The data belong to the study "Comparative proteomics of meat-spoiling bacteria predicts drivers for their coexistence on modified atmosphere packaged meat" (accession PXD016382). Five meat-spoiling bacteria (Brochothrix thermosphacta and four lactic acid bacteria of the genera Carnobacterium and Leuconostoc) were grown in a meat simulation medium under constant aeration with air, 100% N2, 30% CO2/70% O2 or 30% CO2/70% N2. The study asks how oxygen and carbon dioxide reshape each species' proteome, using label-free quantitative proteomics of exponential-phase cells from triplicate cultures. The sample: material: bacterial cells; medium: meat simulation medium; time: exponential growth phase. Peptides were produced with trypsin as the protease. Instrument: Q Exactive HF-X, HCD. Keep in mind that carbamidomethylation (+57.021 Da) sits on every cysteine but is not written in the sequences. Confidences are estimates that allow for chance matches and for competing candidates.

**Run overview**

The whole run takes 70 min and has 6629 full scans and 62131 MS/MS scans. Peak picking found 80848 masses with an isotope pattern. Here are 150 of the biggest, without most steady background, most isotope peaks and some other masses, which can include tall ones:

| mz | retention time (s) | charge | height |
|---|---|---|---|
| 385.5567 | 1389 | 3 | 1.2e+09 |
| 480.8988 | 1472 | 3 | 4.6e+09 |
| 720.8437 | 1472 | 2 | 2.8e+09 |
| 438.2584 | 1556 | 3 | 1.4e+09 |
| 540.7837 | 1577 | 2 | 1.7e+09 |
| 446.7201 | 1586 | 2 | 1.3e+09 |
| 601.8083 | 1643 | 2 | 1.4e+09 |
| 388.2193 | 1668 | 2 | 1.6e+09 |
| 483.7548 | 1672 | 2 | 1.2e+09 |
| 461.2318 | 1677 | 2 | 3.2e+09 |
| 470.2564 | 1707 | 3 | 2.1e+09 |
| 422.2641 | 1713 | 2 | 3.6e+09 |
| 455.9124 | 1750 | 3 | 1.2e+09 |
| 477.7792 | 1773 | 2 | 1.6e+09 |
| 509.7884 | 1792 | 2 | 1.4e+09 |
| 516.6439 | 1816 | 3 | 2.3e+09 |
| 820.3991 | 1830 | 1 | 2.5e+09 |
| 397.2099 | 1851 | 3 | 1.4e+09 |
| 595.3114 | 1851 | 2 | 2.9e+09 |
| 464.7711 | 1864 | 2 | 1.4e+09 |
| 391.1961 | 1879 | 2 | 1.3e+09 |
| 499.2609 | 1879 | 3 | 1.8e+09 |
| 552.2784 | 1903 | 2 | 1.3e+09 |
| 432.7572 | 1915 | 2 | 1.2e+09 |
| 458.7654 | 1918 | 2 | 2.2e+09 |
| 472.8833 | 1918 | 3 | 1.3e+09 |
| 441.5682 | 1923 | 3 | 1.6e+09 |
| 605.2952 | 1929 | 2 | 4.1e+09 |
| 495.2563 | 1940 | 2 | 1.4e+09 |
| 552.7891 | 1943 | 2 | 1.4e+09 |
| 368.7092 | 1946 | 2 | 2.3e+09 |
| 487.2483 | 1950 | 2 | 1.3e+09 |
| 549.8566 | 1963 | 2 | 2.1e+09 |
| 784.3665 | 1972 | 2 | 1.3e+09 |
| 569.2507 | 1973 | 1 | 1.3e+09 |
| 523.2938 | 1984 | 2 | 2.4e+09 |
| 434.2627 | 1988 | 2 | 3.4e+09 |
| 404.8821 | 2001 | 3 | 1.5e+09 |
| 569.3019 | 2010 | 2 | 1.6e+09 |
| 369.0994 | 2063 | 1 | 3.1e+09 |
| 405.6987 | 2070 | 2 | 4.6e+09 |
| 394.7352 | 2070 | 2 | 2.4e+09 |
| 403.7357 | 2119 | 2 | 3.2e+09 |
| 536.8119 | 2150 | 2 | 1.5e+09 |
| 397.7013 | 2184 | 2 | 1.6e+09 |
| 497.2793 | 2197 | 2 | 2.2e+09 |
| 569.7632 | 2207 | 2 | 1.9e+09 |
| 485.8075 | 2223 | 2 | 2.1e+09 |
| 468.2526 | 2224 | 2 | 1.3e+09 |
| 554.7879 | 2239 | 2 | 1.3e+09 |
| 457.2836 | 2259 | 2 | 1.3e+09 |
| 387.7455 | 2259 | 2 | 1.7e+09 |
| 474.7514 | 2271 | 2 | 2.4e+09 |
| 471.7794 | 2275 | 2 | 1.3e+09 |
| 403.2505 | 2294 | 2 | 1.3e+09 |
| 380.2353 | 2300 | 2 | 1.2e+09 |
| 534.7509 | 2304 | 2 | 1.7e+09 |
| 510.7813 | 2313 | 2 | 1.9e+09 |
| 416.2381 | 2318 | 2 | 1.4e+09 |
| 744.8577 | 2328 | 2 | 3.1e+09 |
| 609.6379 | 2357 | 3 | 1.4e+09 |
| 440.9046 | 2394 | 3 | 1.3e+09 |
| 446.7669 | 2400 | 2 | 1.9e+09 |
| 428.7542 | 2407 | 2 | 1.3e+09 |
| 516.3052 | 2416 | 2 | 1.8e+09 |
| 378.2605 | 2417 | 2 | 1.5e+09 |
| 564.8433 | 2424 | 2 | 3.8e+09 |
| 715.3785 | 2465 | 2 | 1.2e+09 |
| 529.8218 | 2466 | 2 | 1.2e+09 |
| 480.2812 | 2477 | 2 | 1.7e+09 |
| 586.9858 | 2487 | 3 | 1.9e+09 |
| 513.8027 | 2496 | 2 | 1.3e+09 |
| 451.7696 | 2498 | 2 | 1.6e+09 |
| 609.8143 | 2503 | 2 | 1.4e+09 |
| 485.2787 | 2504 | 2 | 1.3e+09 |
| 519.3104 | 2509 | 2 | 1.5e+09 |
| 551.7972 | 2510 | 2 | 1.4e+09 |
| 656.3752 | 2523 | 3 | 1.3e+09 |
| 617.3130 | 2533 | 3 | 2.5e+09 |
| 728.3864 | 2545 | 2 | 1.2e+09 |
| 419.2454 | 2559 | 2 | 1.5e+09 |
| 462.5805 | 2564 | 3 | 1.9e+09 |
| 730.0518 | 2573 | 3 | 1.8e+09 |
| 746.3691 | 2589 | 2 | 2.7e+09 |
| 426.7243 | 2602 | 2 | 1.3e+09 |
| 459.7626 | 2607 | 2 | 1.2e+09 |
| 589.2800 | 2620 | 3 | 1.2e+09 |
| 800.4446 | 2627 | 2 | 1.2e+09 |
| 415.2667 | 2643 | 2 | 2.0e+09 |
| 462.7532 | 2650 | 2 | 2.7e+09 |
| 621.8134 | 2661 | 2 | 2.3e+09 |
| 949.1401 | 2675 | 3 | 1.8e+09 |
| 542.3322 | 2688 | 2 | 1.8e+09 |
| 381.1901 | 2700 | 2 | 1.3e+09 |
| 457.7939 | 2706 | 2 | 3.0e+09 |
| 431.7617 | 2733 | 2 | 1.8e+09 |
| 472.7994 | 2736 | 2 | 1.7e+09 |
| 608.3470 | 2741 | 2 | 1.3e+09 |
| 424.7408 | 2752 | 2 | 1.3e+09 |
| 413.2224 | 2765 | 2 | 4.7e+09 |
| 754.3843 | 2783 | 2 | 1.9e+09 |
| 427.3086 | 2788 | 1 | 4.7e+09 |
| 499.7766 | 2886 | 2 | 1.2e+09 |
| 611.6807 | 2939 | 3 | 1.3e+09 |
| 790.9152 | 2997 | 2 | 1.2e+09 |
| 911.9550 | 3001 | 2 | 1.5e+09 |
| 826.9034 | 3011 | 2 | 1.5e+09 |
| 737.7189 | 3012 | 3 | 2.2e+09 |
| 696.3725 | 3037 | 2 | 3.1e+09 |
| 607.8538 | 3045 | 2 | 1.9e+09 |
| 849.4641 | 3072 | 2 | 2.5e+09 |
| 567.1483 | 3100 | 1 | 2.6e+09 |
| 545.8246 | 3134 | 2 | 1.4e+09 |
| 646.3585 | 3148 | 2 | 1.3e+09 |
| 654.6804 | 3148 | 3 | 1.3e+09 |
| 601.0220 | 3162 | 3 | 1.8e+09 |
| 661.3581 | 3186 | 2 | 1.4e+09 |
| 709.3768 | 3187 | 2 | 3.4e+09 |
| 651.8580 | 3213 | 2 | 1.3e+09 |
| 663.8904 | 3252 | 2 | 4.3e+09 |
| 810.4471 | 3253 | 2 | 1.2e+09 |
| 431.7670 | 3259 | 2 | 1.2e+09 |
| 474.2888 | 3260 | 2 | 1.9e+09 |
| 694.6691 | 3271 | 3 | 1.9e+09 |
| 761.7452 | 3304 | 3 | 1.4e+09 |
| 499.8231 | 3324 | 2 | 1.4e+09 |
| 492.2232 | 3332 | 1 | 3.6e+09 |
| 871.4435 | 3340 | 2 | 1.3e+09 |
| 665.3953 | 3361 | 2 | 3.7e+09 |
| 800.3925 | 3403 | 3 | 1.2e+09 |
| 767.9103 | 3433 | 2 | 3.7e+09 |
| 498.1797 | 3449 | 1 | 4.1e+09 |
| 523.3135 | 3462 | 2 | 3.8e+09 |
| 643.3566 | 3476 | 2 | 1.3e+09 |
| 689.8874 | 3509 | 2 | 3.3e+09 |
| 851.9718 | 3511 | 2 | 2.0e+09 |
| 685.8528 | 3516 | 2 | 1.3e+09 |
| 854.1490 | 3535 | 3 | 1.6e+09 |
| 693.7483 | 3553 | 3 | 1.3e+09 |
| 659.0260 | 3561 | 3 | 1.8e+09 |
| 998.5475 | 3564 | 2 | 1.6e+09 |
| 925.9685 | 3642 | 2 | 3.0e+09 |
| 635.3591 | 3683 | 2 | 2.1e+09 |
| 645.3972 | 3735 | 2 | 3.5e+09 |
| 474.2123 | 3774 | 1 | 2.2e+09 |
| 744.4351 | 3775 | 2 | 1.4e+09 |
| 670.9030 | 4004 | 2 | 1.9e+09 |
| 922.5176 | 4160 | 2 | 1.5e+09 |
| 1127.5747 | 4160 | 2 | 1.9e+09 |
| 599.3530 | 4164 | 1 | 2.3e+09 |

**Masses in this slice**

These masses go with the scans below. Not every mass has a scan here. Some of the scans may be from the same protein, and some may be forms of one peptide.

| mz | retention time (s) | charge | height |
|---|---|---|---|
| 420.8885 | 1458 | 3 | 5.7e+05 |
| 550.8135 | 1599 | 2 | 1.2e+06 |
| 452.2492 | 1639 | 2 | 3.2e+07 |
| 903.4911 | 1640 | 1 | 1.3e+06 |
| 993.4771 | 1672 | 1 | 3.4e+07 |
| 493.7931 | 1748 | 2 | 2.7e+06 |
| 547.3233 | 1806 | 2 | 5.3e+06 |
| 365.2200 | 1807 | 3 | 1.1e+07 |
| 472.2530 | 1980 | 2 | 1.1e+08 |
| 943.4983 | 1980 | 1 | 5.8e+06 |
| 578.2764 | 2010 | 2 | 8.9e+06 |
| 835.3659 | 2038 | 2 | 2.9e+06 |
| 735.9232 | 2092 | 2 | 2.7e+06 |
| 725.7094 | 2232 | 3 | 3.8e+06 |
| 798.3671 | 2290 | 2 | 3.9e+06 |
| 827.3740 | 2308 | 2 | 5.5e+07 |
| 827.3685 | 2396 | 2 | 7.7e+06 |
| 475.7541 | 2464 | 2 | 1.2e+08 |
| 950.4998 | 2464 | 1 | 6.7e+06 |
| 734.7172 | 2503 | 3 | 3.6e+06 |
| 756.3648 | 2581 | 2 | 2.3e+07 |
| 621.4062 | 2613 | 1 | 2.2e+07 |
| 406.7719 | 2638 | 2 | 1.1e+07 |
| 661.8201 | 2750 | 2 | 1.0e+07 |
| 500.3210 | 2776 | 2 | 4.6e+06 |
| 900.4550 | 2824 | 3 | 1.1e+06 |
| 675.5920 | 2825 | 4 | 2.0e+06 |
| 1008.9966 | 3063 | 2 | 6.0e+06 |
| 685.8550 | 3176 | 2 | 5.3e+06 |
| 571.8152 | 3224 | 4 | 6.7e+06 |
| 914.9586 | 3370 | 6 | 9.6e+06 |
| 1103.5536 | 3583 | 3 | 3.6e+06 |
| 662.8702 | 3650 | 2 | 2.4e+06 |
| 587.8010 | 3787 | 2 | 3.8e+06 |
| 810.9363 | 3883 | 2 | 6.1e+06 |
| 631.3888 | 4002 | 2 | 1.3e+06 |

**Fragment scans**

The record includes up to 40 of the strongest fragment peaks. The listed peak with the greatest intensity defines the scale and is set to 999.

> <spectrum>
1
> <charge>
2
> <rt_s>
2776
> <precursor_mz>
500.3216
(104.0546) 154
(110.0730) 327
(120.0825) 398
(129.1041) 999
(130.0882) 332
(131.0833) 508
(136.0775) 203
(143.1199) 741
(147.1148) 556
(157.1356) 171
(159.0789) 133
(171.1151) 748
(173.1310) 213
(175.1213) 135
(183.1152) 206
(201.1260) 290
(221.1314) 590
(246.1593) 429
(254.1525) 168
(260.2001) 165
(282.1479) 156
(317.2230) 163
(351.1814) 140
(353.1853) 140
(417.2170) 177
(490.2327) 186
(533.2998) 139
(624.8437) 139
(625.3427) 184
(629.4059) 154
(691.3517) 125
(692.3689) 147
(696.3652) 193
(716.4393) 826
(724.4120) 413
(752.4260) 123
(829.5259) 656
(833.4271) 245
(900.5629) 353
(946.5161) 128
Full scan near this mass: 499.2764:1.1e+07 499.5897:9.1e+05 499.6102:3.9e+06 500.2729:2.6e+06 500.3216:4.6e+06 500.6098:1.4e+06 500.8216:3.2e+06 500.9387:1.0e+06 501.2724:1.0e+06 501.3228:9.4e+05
Top candidate: VALSQLQLK, probability 99%
Assigned peaks:
129.1041	y1-H2O
130.0882	y1-NH3
143.1199	a2
147.1148	y1
171.1151	b2
260.2001	y2
629.4059	y5
716.4393	y6
829.5259	y7
900.5629	y8

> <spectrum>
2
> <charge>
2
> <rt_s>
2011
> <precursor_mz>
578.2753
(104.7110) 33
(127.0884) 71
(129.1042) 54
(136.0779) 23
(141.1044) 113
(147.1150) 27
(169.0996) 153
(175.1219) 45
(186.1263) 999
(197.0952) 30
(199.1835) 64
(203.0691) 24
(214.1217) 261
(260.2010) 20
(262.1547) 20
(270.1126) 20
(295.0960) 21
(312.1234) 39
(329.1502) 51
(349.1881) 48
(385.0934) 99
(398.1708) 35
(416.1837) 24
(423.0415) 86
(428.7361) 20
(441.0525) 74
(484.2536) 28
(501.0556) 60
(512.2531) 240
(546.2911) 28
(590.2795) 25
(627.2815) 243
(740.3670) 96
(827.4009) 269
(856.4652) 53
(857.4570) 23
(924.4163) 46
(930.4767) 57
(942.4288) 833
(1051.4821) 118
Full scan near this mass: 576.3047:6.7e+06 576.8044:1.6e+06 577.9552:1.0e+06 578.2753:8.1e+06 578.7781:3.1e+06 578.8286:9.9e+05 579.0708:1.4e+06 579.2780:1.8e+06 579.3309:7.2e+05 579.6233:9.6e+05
Top candidate: NVDSIDYSSR, probability 99%
Assigned peaks:
136.0779	immonium Y
175.1219	y1
186.1263	a2
197.0952	b2-NH3
203.0691	DS internal
214.1217	b2
262.1547	y2
312.1234	b3-NH3
329.1502	b3
349.1881	y3
398.1708	b4-H2O
416.1837	b4
512.2531	y4
627.2815	y5
740.3670	y6
827.4009	y7
924.4163	y8-H2O
942.4288	y8

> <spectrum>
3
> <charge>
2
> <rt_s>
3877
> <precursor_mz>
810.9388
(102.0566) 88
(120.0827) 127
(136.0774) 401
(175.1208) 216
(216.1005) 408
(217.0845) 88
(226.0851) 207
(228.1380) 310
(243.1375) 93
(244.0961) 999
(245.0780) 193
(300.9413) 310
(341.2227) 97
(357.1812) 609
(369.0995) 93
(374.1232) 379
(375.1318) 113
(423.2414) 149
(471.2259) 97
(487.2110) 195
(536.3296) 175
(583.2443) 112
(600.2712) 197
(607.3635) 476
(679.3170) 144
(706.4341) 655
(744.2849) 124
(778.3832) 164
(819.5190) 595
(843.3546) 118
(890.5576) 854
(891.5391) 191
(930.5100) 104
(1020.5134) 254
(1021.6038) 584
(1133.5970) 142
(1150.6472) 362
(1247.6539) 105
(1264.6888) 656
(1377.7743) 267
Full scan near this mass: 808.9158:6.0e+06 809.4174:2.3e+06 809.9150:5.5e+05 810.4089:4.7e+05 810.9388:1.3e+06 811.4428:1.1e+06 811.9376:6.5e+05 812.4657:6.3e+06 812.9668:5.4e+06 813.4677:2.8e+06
Top candidate: NELNEMAIVALTFR, probability 99%
Assigned peaks:
102.0566	immonium E
120.0827	immonium F
175.1208	y1
216.1005	a2
226.0851	b2-H2O
228.1380	LN internal
243.1375	EL internal
244.0961	b2
357.1812	b3
423.2414	y3
471.2259	b4
536.3296	y4
583.2443	b5-NH3
600.2712	b5
607.3635	y5
706.4341	y6
819.5190	y7
890.5576	y8
1021.6038	y9
1150.6472	y10
1247.6539	y11-NH3
1264.6888	y11
1377.7743	y12

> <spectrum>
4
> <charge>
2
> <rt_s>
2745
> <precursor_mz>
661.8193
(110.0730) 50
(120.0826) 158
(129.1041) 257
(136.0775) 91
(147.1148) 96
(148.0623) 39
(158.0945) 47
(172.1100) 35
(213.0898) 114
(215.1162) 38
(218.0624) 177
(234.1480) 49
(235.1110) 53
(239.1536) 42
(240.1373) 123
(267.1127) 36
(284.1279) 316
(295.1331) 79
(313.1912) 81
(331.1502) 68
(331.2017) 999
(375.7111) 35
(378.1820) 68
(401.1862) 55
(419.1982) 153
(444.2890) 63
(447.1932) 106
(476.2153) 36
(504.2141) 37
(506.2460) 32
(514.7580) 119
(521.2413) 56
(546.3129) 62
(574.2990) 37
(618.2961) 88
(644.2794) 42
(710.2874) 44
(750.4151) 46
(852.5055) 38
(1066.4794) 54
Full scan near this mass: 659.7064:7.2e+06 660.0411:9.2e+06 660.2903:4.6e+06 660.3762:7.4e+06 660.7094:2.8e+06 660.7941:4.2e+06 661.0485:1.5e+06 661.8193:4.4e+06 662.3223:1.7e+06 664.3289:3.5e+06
Top candidate: KQWGLHYDFE, probability 99%
Assigned peaks:
110.0730	immonium H
120.0826	immonium F
136.0775	immonium Y
148.0623	y1
239.1536	b2-H2O
240.1373	b2-NH3
295.1331	y2
375.7111	b6++
506.2460	b8-NH3++
514.7580	b8++
710.2874	y5
750.4151	b6
1066.4794	y8

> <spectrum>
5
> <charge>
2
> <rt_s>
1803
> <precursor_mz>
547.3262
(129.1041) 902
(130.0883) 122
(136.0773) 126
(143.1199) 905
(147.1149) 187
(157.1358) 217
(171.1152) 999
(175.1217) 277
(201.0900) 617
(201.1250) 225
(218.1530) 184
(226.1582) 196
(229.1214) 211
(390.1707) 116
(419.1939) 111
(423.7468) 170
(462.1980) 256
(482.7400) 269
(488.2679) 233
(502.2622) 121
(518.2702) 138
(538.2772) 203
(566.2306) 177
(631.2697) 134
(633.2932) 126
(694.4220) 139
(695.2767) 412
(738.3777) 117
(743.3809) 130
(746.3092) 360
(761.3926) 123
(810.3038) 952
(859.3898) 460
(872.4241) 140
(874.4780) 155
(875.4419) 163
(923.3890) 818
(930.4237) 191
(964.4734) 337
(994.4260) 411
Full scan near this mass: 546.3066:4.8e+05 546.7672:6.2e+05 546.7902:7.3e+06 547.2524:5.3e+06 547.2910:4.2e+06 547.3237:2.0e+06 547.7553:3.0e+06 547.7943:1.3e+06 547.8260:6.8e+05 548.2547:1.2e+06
Top candidate: AAEKLTYVAK, probability 90%
Assigned peaks:
130.0883	y1-NH3
136.0773	immonium Y
147.1149	y1
201.1250	y2-NH3
218.1530	y2
694.4220	y6

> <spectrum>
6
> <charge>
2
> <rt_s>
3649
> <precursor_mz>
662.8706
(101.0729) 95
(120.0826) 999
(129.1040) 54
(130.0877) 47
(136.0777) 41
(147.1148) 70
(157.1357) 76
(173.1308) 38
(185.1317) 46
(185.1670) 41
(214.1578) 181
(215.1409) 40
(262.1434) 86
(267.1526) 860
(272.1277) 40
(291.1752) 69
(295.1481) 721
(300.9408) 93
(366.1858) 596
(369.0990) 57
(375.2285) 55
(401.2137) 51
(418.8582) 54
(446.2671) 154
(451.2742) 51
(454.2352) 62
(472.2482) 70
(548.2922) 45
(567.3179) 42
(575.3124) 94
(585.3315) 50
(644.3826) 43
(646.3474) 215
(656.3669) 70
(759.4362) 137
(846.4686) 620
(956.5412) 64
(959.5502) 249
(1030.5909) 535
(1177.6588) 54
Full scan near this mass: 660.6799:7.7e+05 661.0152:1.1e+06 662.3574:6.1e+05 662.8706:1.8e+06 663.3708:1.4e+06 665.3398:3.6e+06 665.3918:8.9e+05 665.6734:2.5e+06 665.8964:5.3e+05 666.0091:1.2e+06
Top candidate: FFAISLAEAIDK, probability 99%
Assigned peaks:
120.0826	immonium F
129.1040	y1-H2O
130.0877	y1-NH3
147.1148	y1
157.1357	AI-CO internal
185.1317	AI internal
262.1434	y2
267.1526	a2
272.1277	AEA internal
295.1481	b2
366.1858	b3
375.2285	y3
446.2671	y4
548.2922	b5-H2O
575.3124	y5
646.3474	y6
759.4362	y7
846.4686	y8
959.5502	y9
1030.5909	y10
1177.6588	y11

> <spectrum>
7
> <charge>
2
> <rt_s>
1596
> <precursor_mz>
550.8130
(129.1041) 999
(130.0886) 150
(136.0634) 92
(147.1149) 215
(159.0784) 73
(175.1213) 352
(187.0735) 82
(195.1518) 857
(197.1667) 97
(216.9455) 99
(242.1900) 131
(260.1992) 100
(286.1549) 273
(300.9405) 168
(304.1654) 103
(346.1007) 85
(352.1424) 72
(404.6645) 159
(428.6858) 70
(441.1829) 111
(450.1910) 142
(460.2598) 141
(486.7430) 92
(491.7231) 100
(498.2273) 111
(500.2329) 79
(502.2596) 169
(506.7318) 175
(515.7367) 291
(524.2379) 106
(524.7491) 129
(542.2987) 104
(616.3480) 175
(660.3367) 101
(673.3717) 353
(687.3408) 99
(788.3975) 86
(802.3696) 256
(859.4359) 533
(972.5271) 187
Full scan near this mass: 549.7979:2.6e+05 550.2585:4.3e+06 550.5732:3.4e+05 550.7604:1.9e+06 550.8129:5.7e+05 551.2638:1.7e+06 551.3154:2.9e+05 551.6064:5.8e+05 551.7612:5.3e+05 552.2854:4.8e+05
Top candidate: KIAQIENER, probability 99%
Assigned peaks:
175.1213	y1
242.1900	b2
286.1549	y2-H2O
304.1654	y2
542.2987	prec-NH3++
660.3367	y5
788.3975	y6
859.4359	y7
972.5271	y8

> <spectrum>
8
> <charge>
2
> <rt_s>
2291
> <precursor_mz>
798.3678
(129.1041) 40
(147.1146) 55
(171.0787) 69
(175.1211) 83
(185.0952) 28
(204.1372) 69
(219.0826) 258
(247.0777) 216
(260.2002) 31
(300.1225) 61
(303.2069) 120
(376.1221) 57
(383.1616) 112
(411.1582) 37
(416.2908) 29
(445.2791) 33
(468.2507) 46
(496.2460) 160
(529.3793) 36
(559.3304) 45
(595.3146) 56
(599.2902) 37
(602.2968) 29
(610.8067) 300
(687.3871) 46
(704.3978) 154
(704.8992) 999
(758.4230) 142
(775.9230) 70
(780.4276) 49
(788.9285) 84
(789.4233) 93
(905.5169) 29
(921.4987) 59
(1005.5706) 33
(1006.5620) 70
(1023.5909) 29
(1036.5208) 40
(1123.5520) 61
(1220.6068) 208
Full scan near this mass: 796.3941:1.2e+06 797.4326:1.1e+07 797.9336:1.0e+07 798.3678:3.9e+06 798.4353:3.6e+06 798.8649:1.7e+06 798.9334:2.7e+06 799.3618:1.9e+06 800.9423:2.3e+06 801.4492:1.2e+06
Top candidate: DMEPSDYAQNGQLK, probability 99%
Assigned peaks:
129.1041	y1-H2O
147.1146	y1
219.0826	a2
247.0777	b2
260.2002	y2
300.1225	PSD internal
376.1221	b3
445.2791	y4
559.3304	y5
602.2968	y11-NH3++
610.8067	y11++
687.3871	y6
758.4230	y7
921.4987	y8
1036.5208	y9
1123.5520	y10
1220.6068	y11

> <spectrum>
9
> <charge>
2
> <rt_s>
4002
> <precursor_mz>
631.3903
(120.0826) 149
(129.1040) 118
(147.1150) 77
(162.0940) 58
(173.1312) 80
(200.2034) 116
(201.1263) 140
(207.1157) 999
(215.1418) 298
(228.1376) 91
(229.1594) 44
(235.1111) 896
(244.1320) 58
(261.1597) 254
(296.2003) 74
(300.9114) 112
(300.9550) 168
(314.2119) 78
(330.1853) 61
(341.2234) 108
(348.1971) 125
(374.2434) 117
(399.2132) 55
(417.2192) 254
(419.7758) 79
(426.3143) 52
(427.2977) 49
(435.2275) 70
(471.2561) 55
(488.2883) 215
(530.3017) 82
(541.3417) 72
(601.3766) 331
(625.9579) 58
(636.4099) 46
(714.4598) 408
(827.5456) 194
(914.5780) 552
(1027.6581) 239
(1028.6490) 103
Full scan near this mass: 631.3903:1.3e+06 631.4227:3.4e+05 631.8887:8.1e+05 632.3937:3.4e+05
Top candidate: SFISILLNINK, probability 99%
Assigned peaks:
120.0826	immonium F
129.1040	y1-H2O
147.1150	y1
173.1312	IS-CO internal
201.1263	IS internal
207.1157	a2
228.1376	LN internal
235.1111	b2
244.1320	y2-NH3
261.1597	y2
296.2003	ISI-H2O internal
314.2119	ISI internal
330.1853	b3-H2O
341.2234	LLN internal
348.1971	b3
374.2434	y3
417.2192	b4-H2O
427.2977	ISIL internal
435.2275	b4
471.2561	y4-NH3
488.2883	y4
530.3017	b5-H2O
601.3766	y5
714.4598	y6
827.5456	y7
914.5780	y8
1027.6581	y9

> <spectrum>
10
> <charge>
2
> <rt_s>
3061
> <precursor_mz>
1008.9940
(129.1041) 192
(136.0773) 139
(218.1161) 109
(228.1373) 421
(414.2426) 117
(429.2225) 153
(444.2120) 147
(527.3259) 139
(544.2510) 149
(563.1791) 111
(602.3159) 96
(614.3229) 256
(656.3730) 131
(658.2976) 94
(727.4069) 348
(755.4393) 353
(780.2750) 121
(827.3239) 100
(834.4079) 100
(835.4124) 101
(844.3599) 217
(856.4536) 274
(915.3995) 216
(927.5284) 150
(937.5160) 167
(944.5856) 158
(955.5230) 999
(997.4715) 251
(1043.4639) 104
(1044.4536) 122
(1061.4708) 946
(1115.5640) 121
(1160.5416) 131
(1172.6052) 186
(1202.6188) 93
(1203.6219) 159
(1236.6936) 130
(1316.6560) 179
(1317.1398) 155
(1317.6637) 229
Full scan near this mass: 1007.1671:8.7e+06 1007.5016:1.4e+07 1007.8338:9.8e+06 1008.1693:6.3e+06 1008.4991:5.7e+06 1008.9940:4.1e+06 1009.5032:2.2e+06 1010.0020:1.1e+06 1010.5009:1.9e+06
Top candidate: AEKDGLIEVPAIM(+15.99)DNGEAGA at M+1, probability 90%
Assigned peaks:
218.1161	y3
414.2426	KDGL internal
429.2225	PAIM(+15.99) internal
444.2120	b4
544.2510	PAIM(+15.99)D internal
614.3229	b6
658.2976	PAIM(+15.99)DN internal
727.4069	b7
835.4124	b16++
856.4536	b8
927.5284	a9
937.5160	b9-H2O
955.5230	b9
997.4715	y11-CH4SO
1043.4639	y11-H2O
1044.4536	y11-NH3
1061.4708	y11
1160.5416	y12
1236.6936	b12

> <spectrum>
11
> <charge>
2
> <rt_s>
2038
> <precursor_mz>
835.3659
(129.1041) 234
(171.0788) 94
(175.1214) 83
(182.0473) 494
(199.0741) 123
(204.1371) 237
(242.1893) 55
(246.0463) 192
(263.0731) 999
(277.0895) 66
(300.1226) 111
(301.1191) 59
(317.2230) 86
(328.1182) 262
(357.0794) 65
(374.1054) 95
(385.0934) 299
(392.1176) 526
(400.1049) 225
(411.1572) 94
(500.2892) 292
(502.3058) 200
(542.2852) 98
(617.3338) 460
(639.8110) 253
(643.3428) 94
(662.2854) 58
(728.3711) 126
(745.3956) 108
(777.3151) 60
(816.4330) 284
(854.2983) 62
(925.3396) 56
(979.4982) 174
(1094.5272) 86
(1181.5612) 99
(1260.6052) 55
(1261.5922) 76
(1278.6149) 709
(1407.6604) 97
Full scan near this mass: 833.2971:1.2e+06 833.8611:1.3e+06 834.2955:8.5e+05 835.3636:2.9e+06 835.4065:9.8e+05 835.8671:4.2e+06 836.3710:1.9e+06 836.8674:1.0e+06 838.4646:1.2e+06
Top candidate: DM(+15.99)EPSDYAQN(+0.98)GQLKG, probability 99%
Assigned peaks:
199.0741	b2-CH4SO
204.1371	y2
242.1893	LK internal
263.0731	b2
277.0895	M(+15.99)E internal
300.1226	PSD internal
301.1191	QN(+0.98)G internal
317.2230	y3
328.1182	b3-CH4SO
374.1054	b3-H2O
392.1176	b3
502.3058	y5
617.3338	y6
639.8110	y12++
662.2854	PSDYAQ internal
728.3711	y7-NH3
745.3956	y7
816.4330	y8
854.2983	b7
925.3396	b8
979.4982	y9
1094.5272	y10
1181.5612	y11
1260.6052	y12-H2O
1261.5922	y12-NH3
1278.6149	y12
1407.6604	y13

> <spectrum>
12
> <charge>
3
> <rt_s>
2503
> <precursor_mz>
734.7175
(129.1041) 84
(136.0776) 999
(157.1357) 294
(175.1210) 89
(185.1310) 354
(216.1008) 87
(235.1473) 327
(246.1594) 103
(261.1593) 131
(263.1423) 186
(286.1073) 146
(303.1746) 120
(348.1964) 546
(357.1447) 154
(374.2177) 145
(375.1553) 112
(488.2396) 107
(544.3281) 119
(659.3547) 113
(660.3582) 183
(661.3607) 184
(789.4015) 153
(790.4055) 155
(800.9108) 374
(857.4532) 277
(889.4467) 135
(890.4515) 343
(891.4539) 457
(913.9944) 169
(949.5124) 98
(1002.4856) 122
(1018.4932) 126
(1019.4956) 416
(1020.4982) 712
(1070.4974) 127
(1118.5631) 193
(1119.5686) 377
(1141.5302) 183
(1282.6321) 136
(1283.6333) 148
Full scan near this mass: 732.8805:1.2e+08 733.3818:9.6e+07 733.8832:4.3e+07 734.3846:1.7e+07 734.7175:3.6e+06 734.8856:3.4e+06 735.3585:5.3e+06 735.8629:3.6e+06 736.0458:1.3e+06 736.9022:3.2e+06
Top candidate: DSTALIGNERPVETTQLDNK at M+1, probability 90%
Assigned peaks:
129.1041	y1-H2O
261.1593	y2
286.1073	b3-H2O
357.1447	b4-H2O
375.1553	b4
488.2396	b5
800.9108	y14++
857.4532	y15++
913.9944	y16++
949.5124	y17++
1019.4956	b19-NH3++

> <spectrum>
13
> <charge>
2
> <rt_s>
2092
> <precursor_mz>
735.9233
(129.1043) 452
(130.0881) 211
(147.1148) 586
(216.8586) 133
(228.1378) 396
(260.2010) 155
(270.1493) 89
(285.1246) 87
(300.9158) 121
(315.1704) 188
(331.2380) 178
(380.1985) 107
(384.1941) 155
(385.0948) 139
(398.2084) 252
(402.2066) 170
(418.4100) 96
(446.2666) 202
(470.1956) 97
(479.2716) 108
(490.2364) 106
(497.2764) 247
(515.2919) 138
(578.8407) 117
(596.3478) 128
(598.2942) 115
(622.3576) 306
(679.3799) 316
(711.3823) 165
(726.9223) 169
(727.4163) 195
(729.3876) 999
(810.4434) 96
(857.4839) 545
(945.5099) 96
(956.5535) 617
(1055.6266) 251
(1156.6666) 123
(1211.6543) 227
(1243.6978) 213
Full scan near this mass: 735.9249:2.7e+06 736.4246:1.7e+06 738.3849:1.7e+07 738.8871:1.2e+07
Top candidate: NISRLQAEIEGLK, probability 35%
Assigned peaks:
129.1043	y1-H2O
130.0881	y1-NH3
147.1148	y1
228.1378	b2
260.2010	y2
315.1704	b3
446.2666	y4
578.8407	y10++
622.3576	y11++
726.9223	prec-H2O++
727.4163	prec-NH3++
1156.6666	y10
1211.6543	b11
1243.6978	y11

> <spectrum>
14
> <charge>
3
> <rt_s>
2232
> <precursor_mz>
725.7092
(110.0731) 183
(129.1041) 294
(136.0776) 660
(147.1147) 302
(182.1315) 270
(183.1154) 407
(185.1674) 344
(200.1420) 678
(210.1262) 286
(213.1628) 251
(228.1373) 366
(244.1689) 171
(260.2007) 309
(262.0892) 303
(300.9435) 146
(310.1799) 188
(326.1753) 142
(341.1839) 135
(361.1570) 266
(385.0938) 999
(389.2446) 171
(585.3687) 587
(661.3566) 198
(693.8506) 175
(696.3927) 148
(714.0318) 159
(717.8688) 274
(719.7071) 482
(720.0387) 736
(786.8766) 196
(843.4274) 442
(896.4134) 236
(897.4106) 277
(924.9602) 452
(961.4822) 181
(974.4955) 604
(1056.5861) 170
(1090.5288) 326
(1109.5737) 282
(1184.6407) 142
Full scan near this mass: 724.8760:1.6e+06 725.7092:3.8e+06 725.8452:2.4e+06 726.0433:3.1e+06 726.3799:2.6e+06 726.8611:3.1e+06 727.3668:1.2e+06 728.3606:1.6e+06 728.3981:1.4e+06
Top candidate: QVVYSNYHQTNQQPVELK, probability 99%
Assigned peaks:
110.0731	immonium H
129.1041	y1-H2O
136.0776	immonium Y
147.1147	y1
200.1420	a2
210.1262	b2-H2O
228.1373	b2
260.2007	y2
310.1799	b3-NH3
326.1753	PVE internal
389.2446	y3
585.3687	y5
661.3566	y11++
719.7071	prec-H2O+++
720.0387	prec-NH3+++
786.8766	b13-H2O++
843.4274	y14++
924.9602	y15++
974.4955	y16++
1056.5861	y9
1184.6407	y10

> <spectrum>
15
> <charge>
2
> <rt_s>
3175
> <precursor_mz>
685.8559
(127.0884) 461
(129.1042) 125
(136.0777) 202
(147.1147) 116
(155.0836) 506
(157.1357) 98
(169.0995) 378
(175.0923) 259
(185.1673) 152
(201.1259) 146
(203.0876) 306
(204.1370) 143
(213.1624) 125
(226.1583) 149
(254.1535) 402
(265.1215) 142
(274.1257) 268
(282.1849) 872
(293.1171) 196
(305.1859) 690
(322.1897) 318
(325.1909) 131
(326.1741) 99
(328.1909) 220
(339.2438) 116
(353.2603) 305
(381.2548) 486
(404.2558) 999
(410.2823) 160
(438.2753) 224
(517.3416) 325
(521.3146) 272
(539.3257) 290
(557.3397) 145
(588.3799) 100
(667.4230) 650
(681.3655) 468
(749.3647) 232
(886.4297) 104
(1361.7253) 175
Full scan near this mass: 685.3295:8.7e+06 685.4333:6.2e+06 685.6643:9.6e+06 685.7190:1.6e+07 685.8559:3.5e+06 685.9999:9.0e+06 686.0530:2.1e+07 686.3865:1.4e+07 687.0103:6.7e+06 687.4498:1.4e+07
Top candidate: YELYDLEQAVK, probability 60%
Assigned peaks:
136.0777	immonium Y
147.1147	y1
265.1215	a2
293.1171	b2

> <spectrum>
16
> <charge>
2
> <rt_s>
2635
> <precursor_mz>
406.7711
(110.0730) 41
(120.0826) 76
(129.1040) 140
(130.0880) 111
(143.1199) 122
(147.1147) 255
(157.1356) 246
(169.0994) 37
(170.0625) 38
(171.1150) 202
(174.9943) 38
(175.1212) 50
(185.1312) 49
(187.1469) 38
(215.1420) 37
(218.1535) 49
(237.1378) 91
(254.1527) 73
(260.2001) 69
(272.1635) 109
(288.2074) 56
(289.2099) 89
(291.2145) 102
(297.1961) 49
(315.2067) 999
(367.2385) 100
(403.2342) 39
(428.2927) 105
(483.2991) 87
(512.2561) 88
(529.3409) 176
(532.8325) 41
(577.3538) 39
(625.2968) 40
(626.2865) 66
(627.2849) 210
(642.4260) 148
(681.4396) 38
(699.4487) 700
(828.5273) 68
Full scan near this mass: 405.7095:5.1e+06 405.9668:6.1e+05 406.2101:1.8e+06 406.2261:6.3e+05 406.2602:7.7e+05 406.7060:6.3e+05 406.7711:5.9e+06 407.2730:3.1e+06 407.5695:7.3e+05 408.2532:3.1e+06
Top candidate: GITLLPAK, probability 90%; alternatively IGTLLPAK, probability 5%
Assigned peaks (first sequence):
129.1040	y1-H2O
130.0880	y1-NH3
143.1199	a2
147.1147	y1
169.0994	PA internal
171.1150	b2
187.1469	IT-CO internal
215.1420	IT internal
218.1535	y2
254.1527	b3-H2O
272.1635	b3
297.1961	y3-H2O
315.2067	y3
367.2385	b4-H2O
428.2927	y4
642.4260	y6

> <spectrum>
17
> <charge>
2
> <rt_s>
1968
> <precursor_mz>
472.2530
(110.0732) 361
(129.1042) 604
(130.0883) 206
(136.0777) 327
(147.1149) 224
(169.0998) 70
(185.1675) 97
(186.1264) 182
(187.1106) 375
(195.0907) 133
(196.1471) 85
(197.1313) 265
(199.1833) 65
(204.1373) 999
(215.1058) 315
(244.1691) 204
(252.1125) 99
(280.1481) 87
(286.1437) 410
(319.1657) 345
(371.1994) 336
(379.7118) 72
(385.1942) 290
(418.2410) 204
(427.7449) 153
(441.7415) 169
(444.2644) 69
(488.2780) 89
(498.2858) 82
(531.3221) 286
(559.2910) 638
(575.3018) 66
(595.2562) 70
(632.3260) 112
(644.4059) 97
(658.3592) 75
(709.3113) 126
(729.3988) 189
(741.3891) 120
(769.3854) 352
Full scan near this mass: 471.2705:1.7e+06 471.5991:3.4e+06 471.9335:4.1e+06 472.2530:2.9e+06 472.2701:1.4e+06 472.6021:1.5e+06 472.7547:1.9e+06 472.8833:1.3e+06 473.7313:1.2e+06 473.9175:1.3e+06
Top candidate: DVAVPGTER, probability 98%
Assigned peaks:
187.1106	a2
215.1058	b2
280.1481	y5++
286.1437	b3
559.2910	y5
658.3592	y6
729.3988	y7
741.3891	a8
769.3854	b8

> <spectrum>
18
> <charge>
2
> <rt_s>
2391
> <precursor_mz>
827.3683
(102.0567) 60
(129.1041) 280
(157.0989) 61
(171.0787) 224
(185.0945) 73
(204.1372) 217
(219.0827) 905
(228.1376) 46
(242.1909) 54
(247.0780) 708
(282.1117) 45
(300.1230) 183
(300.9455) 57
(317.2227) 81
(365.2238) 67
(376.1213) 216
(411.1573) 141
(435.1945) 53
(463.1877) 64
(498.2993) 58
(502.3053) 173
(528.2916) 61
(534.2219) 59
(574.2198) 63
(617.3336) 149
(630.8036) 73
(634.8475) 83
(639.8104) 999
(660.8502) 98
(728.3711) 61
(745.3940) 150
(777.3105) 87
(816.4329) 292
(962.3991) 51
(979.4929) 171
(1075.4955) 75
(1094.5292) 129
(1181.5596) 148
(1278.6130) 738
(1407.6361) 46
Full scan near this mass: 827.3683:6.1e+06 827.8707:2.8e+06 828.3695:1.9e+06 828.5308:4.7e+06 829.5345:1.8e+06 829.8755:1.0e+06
Against scan 11, the neutral mass is about 16.00 Da lighter. Recurring here: that scan's y6, y7, y8, y9, y10, y11, y12 and y12++. Moved by the same mass: scan 11's b2 to 247.0780, b3 to 376.1213.
Top candidate: DMEPSDYAQN(+0.98)GQLKG, probability 99%
Assigned peaks:
102.0567	immonium E
157.0989	PS-CO internal
185.0945	PS internal
204.1372	y2
219.0827	a2
242.1909	LK internal
247.0780	b2
282.1117	PSD-H2O internal
300.1230	PSD internal
317.2227	y3
376.1213	b3
463.1877	PSDY internal
502.3053	y5
617.3336	y6
630.8036	y12-H2O++
639.8104	y12++
728.3711	y7-NH3
745.3940	y7
816.4329	y8
979.4929	y9
1094.5292	y10
1181.5596	y11
1278.6130	y12

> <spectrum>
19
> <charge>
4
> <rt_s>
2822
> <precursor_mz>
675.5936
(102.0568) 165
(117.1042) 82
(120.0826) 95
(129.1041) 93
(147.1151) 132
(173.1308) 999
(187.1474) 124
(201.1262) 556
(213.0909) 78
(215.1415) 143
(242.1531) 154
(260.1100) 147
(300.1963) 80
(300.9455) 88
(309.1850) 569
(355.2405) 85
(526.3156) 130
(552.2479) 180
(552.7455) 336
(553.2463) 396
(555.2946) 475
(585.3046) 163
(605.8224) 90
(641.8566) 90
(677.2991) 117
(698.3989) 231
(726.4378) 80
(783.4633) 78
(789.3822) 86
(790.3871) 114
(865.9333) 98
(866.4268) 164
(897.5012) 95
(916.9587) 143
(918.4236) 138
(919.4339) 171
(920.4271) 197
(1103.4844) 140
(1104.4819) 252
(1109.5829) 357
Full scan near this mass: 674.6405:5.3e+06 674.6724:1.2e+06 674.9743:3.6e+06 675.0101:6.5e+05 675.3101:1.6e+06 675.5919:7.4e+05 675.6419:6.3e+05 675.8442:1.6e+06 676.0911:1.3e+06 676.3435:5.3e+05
Top candidate: SIVCETESGHYILTPDNGSLTHIR, probability 90%
Assigned peaks:
102.0568	immonium E
173.1308	a2
201.1262	b2
300.1963	b3
526.3156	y4
555.2946	y10++
605.8224	y11++
726.4378	y6
783.4633	y7
897.5012	y8
1109.5829	y10

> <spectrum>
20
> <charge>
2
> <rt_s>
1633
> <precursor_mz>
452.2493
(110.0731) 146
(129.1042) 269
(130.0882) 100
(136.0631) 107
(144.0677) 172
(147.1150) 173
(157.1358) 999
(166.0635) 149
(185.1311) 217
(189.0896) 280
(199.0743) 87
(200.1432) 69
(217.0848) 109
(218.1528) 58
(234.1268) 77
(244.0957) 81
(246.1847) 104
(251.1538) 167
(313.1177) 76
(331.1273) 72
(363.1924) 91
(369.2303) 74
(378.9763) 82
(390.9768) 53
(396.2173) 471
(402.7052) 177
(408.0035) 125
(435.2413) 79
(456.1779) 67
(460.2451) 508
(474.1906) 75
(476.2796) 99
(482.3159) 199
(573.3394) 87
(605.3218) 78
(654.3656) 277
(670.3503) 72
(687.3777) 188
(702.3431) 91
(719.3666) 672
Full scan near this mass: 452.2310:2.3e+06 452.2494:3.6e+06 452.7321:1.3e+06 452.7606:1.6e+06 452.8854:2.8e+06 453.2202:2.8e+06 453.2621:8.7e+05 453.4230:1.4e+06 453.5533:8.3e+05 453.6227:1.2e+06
Top candidate: AINETEVK, probability 99%
Assigned peaks:
129.1042	y1-H2O
130.0882	y1-NH3
147.1150	y1
157.1358	a2
185.1311	b2
246.1847	y2
474.1906	NETE internal
476.2796	y4
605.3218	y5
702.3431	y6-NH3
719.3666	y6
Another precursor seems to contribute: DTNLPSEK (2+), giving b2 217.0848, b3 331.1273, y3 363.1924, y4 460.2451, y6 687.3777

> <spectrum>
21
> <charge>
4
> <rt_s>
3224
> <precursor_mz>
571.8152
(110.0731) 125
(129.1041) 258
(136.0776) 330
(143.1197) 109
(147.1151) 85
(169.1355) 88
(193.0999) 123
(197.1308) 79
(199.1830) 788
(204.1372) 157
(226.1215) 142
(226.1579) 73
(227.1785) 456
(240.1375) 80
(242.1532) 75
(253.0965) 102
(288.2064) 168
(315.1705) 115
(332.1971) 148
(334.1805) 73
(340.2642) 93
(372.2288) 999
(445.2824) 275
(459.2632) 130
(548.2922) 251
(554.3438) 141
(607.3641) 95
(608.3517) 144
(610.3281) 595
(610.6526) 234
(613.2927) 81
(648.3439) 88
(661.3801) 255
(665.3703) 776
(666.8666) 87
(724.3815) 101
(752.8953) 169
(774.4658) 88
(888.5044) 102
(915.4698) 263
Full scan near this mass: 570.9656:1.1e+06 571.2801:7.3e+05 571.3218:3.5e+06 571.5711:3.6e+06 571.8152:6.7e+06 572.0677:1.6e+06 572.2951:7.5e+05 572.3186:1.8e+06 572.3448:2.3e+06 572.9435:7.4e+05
Top candidate: ILM(+15.99)LPKDPNDDKNIIMEIR, probability 90%
Assigned peaks:
199.1830	a2
227.1785	b2
288.2064	y2
548.2922	y4
661.3801	y5
724.3815	y18+++
774.4658	y6
888.5044	y7
Another precursor seems to contribute: HDIKIPVTEADLDGLGYLQGK (4+), giving y1 147.1151, y2 204.1372, b2 253.0965, y3 332.1971, y4 445.2824, b5 607.3641, y5 608.3517, y6 665.3703

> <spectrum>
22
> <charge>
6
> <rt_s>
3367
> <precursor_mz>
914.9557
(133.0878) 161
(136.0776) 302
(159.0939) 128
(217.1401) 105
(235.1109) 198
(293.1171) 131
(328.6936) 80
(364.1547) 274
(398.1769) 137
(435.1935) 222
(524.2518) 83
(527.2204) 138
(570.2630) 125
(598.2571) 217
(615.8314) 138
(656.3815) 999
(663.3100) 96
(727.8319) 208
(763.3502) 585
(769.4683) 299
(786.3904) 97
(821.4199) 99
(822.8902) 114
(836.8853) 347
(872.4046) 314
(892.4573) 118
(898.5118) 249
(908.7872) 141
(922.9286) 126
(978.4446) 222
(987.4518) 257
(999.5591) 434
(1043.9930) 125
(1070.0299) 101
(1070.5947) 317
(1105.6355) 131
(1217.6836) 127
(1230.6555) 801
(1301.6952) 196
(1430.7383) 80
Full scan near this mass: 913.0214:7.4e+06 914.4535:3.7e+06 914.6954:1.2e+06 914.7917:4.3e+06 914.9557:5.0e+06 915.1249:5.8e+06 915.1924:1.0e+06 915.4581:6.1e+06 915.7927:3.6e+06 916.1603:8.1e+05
Top candidate: no confident match

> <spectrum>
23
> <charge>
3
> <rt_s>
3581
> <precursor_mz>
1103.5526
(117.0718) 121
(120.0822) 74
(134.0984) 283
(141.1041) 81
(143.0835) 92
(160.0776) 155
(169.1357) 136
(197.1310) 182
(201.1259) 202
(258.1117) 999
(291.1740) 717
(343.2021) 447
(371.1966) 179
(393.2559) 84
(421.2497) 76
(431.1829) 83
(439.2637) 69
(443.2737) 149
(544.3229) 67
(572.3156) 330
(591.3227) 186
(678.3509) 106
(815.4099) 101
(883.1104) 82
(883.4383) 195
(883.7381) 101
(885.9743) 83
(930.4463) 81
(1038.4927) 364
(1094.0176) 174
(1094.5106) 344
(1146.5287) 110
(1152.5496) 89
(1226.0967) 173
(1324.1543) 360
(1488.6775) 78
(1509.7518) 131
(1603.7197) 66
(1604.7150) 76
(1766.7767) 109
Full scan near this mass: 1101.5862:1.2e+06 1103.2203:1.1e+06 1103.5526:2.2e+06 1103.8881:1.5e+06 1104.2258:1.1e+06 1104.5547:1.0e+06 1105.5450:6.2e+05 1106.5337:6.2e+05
Top candidate: no confident match

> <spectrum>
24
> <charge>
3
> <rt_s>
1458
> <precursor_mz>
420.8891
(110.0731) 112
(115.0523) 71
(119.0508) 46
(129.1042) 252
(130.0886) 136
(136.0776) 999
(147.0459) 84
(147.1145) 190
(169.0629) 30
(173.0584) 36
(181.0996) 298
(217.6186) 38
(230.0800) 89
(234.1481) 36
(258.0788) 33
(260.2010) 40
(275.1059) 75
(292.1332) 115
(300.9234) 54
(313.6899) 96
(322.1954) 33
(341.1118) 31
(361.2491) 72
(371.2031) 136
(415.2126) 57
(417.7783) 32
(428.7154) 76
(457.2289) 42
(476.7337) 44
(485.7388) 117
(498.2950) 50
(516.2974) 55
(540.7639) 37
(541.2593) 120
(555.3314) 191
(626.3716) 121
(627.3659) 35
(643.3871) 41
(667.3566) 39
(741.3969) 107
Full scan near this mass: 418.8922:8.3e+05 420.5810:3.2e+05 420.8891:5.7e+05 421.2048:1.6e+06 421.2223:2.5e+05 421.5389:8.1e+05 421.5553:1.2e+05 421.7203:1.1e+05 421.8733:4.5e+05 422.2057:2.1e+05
Top candidate: KNDLSHQGFSK, probability 60%
Assigned peaks:
110.0731	immonium H
130.0886	y1-NH3
147.1145	y1
234.1481	y2
415.2126	prec-NH3+++
541.2593	b5-NH3

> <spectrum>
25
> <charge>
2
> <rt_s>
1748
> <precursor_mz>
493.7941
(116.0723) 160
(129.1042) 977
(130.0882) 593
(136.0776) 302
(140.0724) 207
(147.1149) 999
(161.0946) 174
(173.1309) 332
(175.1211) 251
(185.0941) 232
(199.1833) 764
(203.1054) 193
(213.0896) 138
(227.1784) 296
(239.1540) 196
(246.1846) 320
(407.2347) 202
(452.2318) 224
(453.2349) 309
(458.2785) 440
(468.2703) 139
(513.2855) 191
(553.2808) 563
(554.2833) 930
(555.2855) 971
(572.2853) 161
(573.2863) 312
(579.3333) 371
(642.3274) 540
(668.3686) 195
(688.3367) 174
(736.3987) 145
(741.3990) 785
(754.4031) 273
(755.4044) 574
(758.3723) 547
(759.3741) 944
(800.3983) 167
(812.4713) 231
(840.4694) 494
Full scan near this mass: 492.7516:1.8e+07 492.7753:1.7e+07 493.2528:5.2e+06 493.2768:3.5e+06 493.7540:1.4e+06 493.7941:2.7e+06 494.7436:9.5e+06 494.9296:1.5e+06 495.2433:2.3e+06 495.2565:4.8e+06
Top candidate: RATPSVEVK, probability 35%; alternatively RLDQLDVK, probability 25%
Assigned peaks (first sequence):
129.1042	y1-H2O
130.0882	y1-NH3
147.1149	y1
246.1846	y2
513.2855	b5
741.3990	b7
812.4713	a8
840.4694	b8

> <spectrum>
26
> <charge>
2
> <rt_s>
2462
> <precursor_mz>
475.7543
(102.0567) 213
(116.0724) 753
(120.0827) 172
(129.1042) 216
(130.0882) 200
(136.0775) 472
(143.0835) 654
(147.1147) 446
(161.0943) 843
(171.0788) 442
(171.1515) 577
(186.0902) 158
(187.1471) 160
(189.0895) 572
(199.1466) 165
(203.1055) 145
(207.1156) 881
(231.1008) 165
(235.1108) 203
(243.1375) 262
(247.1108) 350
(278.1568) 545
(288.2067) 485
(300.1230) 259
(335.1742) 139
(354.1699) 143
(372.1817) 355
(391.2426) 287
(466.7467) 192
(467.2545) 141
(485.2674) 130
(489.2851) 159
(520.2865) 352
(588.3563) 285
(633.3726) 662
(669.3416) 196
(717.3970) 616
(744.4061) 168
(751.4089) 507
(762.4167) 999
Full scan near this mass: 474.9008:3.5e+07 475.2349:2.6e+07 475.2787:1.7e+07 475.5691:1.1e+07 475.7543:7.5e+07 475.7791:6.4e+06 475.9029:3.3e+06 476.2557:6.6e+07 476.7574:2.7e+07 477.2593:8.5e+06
Top candidate: STEIEIMK, probability 99%
Assigned peaks:
102.0567	immonium E
129.1042	y1-H2O
130.0882	y1-NH3
147.1147	y1
161.0943	a2
171.0788	b2-H2O
189.0895	b2
203.1055	TE-CO internal
231.1008	TE internal
243.1375	EI internal
278.1568	y2
300.1230	b3-H2O
354.1699	EIE-H2O internal
372.1817	EIE internal
391.2426	y3
466.7467	prec-H2O++
485.2674	EIEI internal
520.2865	y4
633.3726	y5
744.4061	y6-H2O
762.4167	y6

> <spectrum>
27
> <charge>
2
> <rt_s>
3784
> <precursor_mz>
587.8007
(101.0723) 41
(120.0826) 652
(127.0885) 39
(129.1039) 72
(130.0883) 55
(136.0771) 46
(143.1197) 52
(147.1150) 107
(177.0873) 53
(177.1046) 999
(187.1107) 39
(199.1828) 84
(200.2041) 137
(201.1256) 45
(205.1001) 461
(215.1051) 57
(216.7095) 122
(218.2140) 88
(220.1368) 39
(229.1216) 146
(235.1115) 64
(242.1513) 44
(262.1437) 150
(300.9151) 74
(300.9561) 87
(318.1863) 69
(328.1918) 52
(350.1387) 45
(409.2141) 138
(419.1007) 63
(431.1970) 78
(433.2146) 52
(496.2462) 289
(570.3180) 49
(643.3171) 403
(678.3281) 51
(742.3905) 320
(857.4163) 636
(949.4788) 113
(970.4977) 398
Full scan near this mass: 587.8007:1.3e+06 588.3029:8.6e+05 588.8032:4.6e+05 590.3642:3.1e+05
Top candidate: GFLDVFSFDK, probability 99%
Assigned peaks:
120.0826	immonium F
129.1039	y1-H2O
130.0883	y1-NH3
147.1150	y1
177.1046	a2
187.1107	DV-CO internal
201.1256	LD-CO internal
205.1001	b2
215.1051	DV internal
229.1216	LD internal
235.1115	FS internal
262.1437	y2
318.1863	b3
328.1918	LDV internal
350.1387	SFD internal
409.2141	y3
433.2146	b4
496.2462	y4
643.3171	y5
742.3905	y6
857.4163	y7
970.4977	y8

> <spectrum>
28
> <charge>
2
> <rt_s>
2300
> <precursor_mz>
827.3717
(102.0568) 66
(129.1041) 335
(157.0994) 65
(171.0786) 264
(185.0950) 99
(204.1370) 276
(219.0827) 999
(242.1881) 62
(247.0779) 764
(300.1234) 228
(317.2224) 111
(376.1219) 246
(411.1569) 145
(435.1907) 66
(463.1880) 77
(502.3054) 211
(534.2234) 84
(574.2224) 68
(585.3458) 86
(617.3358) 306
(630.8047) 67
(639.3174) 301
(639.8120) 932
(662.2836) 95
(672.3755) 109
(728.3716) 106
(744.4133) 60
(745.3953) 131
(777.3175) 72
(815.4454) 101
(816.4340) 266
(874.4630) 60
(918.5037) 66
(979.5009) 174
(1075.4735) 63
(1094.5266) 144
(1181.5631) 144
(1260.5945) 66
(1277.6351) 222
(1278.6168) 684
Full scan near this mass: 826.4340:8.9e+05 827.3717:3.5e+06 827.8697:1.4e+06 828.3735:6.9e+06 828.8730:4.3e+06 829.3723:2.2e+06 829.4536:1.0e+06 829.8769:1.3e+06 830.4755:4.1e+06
The same precursor as scan 18, but 2 min earlier. Recurring here: that scan's y6, y7, y8, y9, y10, y11, y12 and y12++.
Top candidate: DMEPSDYAQN(+0.98)GQLKG, probability 99%
Assigned peaks:
102.0568	immonium E
157.0994	PS-CO internal
185.0950	PS internal
204.1370	y2
219.0827	a2
242.1881	LK internal
247.0779	b2
300.1234	PSD internal
317.2224	y3
376.1219	b3
463.1880	PSDY internal
502.3054	y5
534.2234	PSDYA internal
617.3358	y6
630.8047	y12-H2O++
639.8120	y12++
662.2836	PSDYAQ internal
728.3716	y7-NH3
745.3953	y7
816.4340	y8
979.5009	y9
1094.5266	y10
1181.5631	y11
1260.5945	y12-H2O
1278.6168	y12

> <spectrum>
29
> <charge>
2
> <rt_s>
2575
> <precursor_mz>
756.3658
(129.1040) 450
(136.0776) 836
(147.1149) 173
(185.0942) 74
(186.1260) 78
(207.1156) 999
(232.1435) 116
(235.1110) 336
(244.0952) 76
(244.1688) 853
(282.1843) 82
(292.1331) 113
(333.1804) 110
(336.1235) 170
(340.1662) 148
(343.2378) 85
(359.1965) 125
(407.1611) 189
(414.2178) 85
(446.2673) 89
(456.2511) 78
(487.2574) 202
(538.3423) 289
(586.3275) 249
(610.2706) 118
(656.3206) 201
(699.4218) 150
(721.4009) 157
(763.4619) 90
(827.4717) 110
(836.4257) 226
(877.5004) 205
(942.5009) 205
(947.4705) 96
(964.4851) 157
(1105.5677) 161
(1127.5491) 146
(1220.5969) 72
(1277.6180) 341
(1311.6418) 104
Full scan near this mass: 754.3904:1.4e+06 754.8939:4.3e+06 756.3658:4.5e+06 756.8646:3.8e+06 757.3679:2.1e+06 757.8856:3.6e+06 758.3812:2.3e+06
Top candidate: AYGDYDQLVQDPK, probability 99%
Assigned peaks:
129.1040	y1-H2O
136.0776	immonium Y
147.1149	y1
207.1156	a2
235.1110	b2
244.0952	DQ internal
244.1688	y2
292.1331	b3
336.1235	YGD internal
359.1965	y3
407.1611	b4
456.2511	DQLV internal
487.2574	y4
586.3275	y5
827.4717	y7
942.5009	y8
1105.5677	y9
1220.5969	y10
1277.6180	y11

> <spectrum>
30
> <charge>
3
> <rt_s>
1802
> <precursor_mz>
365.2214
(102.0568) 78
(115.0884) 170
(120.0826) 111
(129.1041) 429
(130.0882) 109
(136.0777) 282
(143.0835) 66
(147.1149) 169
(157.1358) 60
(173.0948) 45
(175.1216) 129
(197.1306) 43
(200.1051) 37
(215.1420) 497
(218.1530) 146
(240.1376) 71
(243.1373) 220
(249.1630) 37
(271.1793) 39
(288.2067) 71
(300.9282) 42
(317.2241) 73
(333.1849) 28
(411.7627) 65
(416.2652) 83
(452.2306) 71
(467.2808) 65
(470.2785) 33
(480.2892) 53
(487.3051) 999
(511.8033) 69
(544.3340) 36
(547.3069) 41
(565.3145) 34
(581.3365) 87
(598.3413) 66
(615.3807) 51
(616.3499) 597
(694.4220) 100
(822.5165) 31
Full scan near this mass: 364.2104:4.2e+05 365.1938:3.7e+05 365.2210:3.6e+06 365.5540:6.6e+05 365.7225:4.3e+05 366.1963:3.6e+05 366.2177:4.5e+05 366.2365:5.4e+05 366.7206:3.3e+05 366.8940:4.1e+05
The same neutral mass as scan 5, in a different charge state and at about the same time. Recurring here: scan 5's y1, y2 and y6.
Top candidate: AAEKLTYVAK, probability 90%
Assigned peaks:
102.0568	immonium E
115.0884	a2
129.1041	y1-H2O
130.0882	y1-NH3
136.0777	immonium Y
143.0835	b2
147.1149	y1
218.1530	y2
317.2241	y3
411.7627	y7++
467.2808	y8-H2O++
480.2892	y4
511.8033	y9++
581.3365	y5
694.4220	y6
822.5165	y7

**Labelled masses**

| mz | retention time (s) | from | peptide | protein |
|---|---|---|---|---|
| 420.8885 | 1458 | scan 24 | KNDLSHQGFSK (uncertain) | DnaD domain protein (A0AAW9JZM0), if the peptide is right |
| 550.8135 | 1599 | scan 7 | KIAQIENER | Uncharacterized protein (A0AAW9JVE4) |
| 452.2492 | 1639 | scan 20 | AINETEVK | gatC |
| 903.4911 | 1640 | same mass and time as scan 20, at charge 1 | AINETEVK | gatC |
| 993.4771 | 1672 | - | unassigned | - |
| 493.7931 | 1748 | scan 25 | RATPSVEVK (only a guess) | - |
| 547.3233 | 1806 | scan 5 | AAEKLTYVAK | ftsX |
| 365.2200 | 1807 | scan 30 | AAEKLTYVAK | ftsX |
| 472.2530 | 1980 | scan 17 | DVAVPGTER | gatC |
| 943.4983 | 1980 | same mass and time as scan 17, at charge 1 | DVAVPGTER | gatC |
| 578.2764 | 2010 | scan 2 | NVDSIDYSSR | ftsX |
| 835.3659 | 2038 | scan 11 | DM(+15.99)EPSDYAQN(+0.98)GQLKG | 2-hydroxymuconate tautomerase (A0AAW9K2D1) |
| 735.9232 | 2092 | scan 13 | NISRLQAEIEGLK (only a guess) | - |
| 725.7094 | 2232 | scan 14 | QVVYSNYHQTNQQPVELK | DnaD domain protein (A0AAW9JZM0) |
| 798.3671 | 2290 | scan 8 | DMEPSDYAQNGQLK | 2-hydroxymuconate tautomerase (A0AAW9K2D1) |
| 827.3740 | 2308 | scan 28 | DMEPSDYAQN(+0.98)GQLKG | 2-hydroxymuconate tautomerase (A0AAW9K2D1) |
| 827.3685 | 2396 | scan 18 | DMEPSDYAQN(+0.98)GQLKG | 2-hydroxymuconate tautomerase (A0AAW9K2D1) |
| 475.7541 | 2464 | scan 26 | STEIEIMK | ftsX |
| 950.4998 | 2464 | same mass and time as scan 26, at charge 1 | STEIEIMK | ftsX |
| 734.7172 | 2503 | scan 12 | DSTALIGNERPVETTQLDNK at M+1 | DnaD domain protein (A0AAW9JZM0) |
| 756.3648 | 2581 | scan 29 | AYGDYDQLVQDPK | Gfo/Idh/MocA family oxidoreductase (A0AAW9K4H3) |
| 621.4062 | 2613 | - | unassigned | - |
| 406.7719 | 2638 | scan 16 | GITLLPAK | YitT family protein (A0AAW9K8A4) |
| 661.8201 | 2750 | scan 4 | KQWGLHYDFE | Gfo/Idh/MocA family oxidoreductase (A0AAW9K4H3) |
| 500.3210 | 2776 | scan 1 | VALSQLQLK | Uncharacterized protein (A0AAW9JVE4) |
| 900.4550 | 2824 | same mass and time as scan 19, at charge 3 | SIVCETESGHYILTPDNGSLTHIR | S-adenosyl-l-methionine hydroxide adenosyltransferase family protein (A0AAW9K209) |
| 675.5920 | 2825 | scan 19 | SIVCETESGHYILTPDNGSLTHIR | S-adenosyl-l-methionine hydroxide adenosyltransferase family protein (A0AAW9K209) |
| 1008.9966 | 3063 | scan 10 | AEKDGLIEVPAIM(+15.99)DNGEAGA at M+1 | gatC |
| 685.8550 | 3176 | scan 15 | YELYDLEQAVK (uncertain) | YitT family protein (A0AAW9K8A4), if the peptide is right |
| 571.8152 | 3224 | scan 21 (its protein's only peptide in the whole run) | ILM(+15.99)LPKDPNDDKNIIMEIR | prfA (rests on one peptide) |
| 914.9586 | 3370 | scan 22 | unassigned | - |
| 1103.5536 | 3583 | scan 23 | unassigned | - |
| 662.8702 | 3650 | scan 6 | FFAISLAEAIDK | Uncharacterized protein (A0AAW9JVE4) |
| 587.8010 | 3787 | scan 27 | GFLDVFSFDK | DnaD domain protein (A0AAW9JZM0) |
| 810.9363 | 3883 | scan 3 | NELNEMAIVALTFR | Gfo/Idh/MocA family oxidoreductase (A0AAW9K4H3) |
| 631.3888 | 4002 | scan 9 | SFISILLNINK | ftsX |

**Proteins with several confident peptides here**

- Scans 1, 6 and 7: 3 peptides of Uncharacterized protein (RAK27_02935, A0AAW9JVE4). These scans cover residues 136-147, 198-206 and 330-338 of its 558 residues.
- Scans 2, 5, 9, 26 and 30: 4 peptides of Cell division protein FtsX (ftsX, A0AAW9JT47). These scans cover residues 40-50, 86-95, 140-149 and 198-205 of its 295 residues.
- Scans 3, 4 and 29: 3 peptides of Gfo/Idh/MocA family oxidoreductase (RAK27_00995, A0AAW9K4H3). These scans cover residues 52-64, 217-230 and 313-322 of its 322 residues.
- Scans 8, 11, 18 and 28: 2 peptides of 2-hydroxymuconate tautomerase (RAK27_09540, A0AAW9K2D1). These scans cover residues 45-59 of its 59 residues.
- Scans 10, 17 and 20: 3 peptides of Aspartyl/glutamyl-tRNA(Asn/Gln) amidotransferase subunit C (gatC, A0AAW9JYV2). These scans cover residues 2-9, 65-73 and 82-101 of its 101 residues.
- Scans 12, 14 and 27: 3 peptides of DnaD domain protein (RAK27_15720, A0AAW9JZM0). These scans cover residues 159-168, 180-199 and 264-281 of its 486 residues. Scan 24 may belong here too.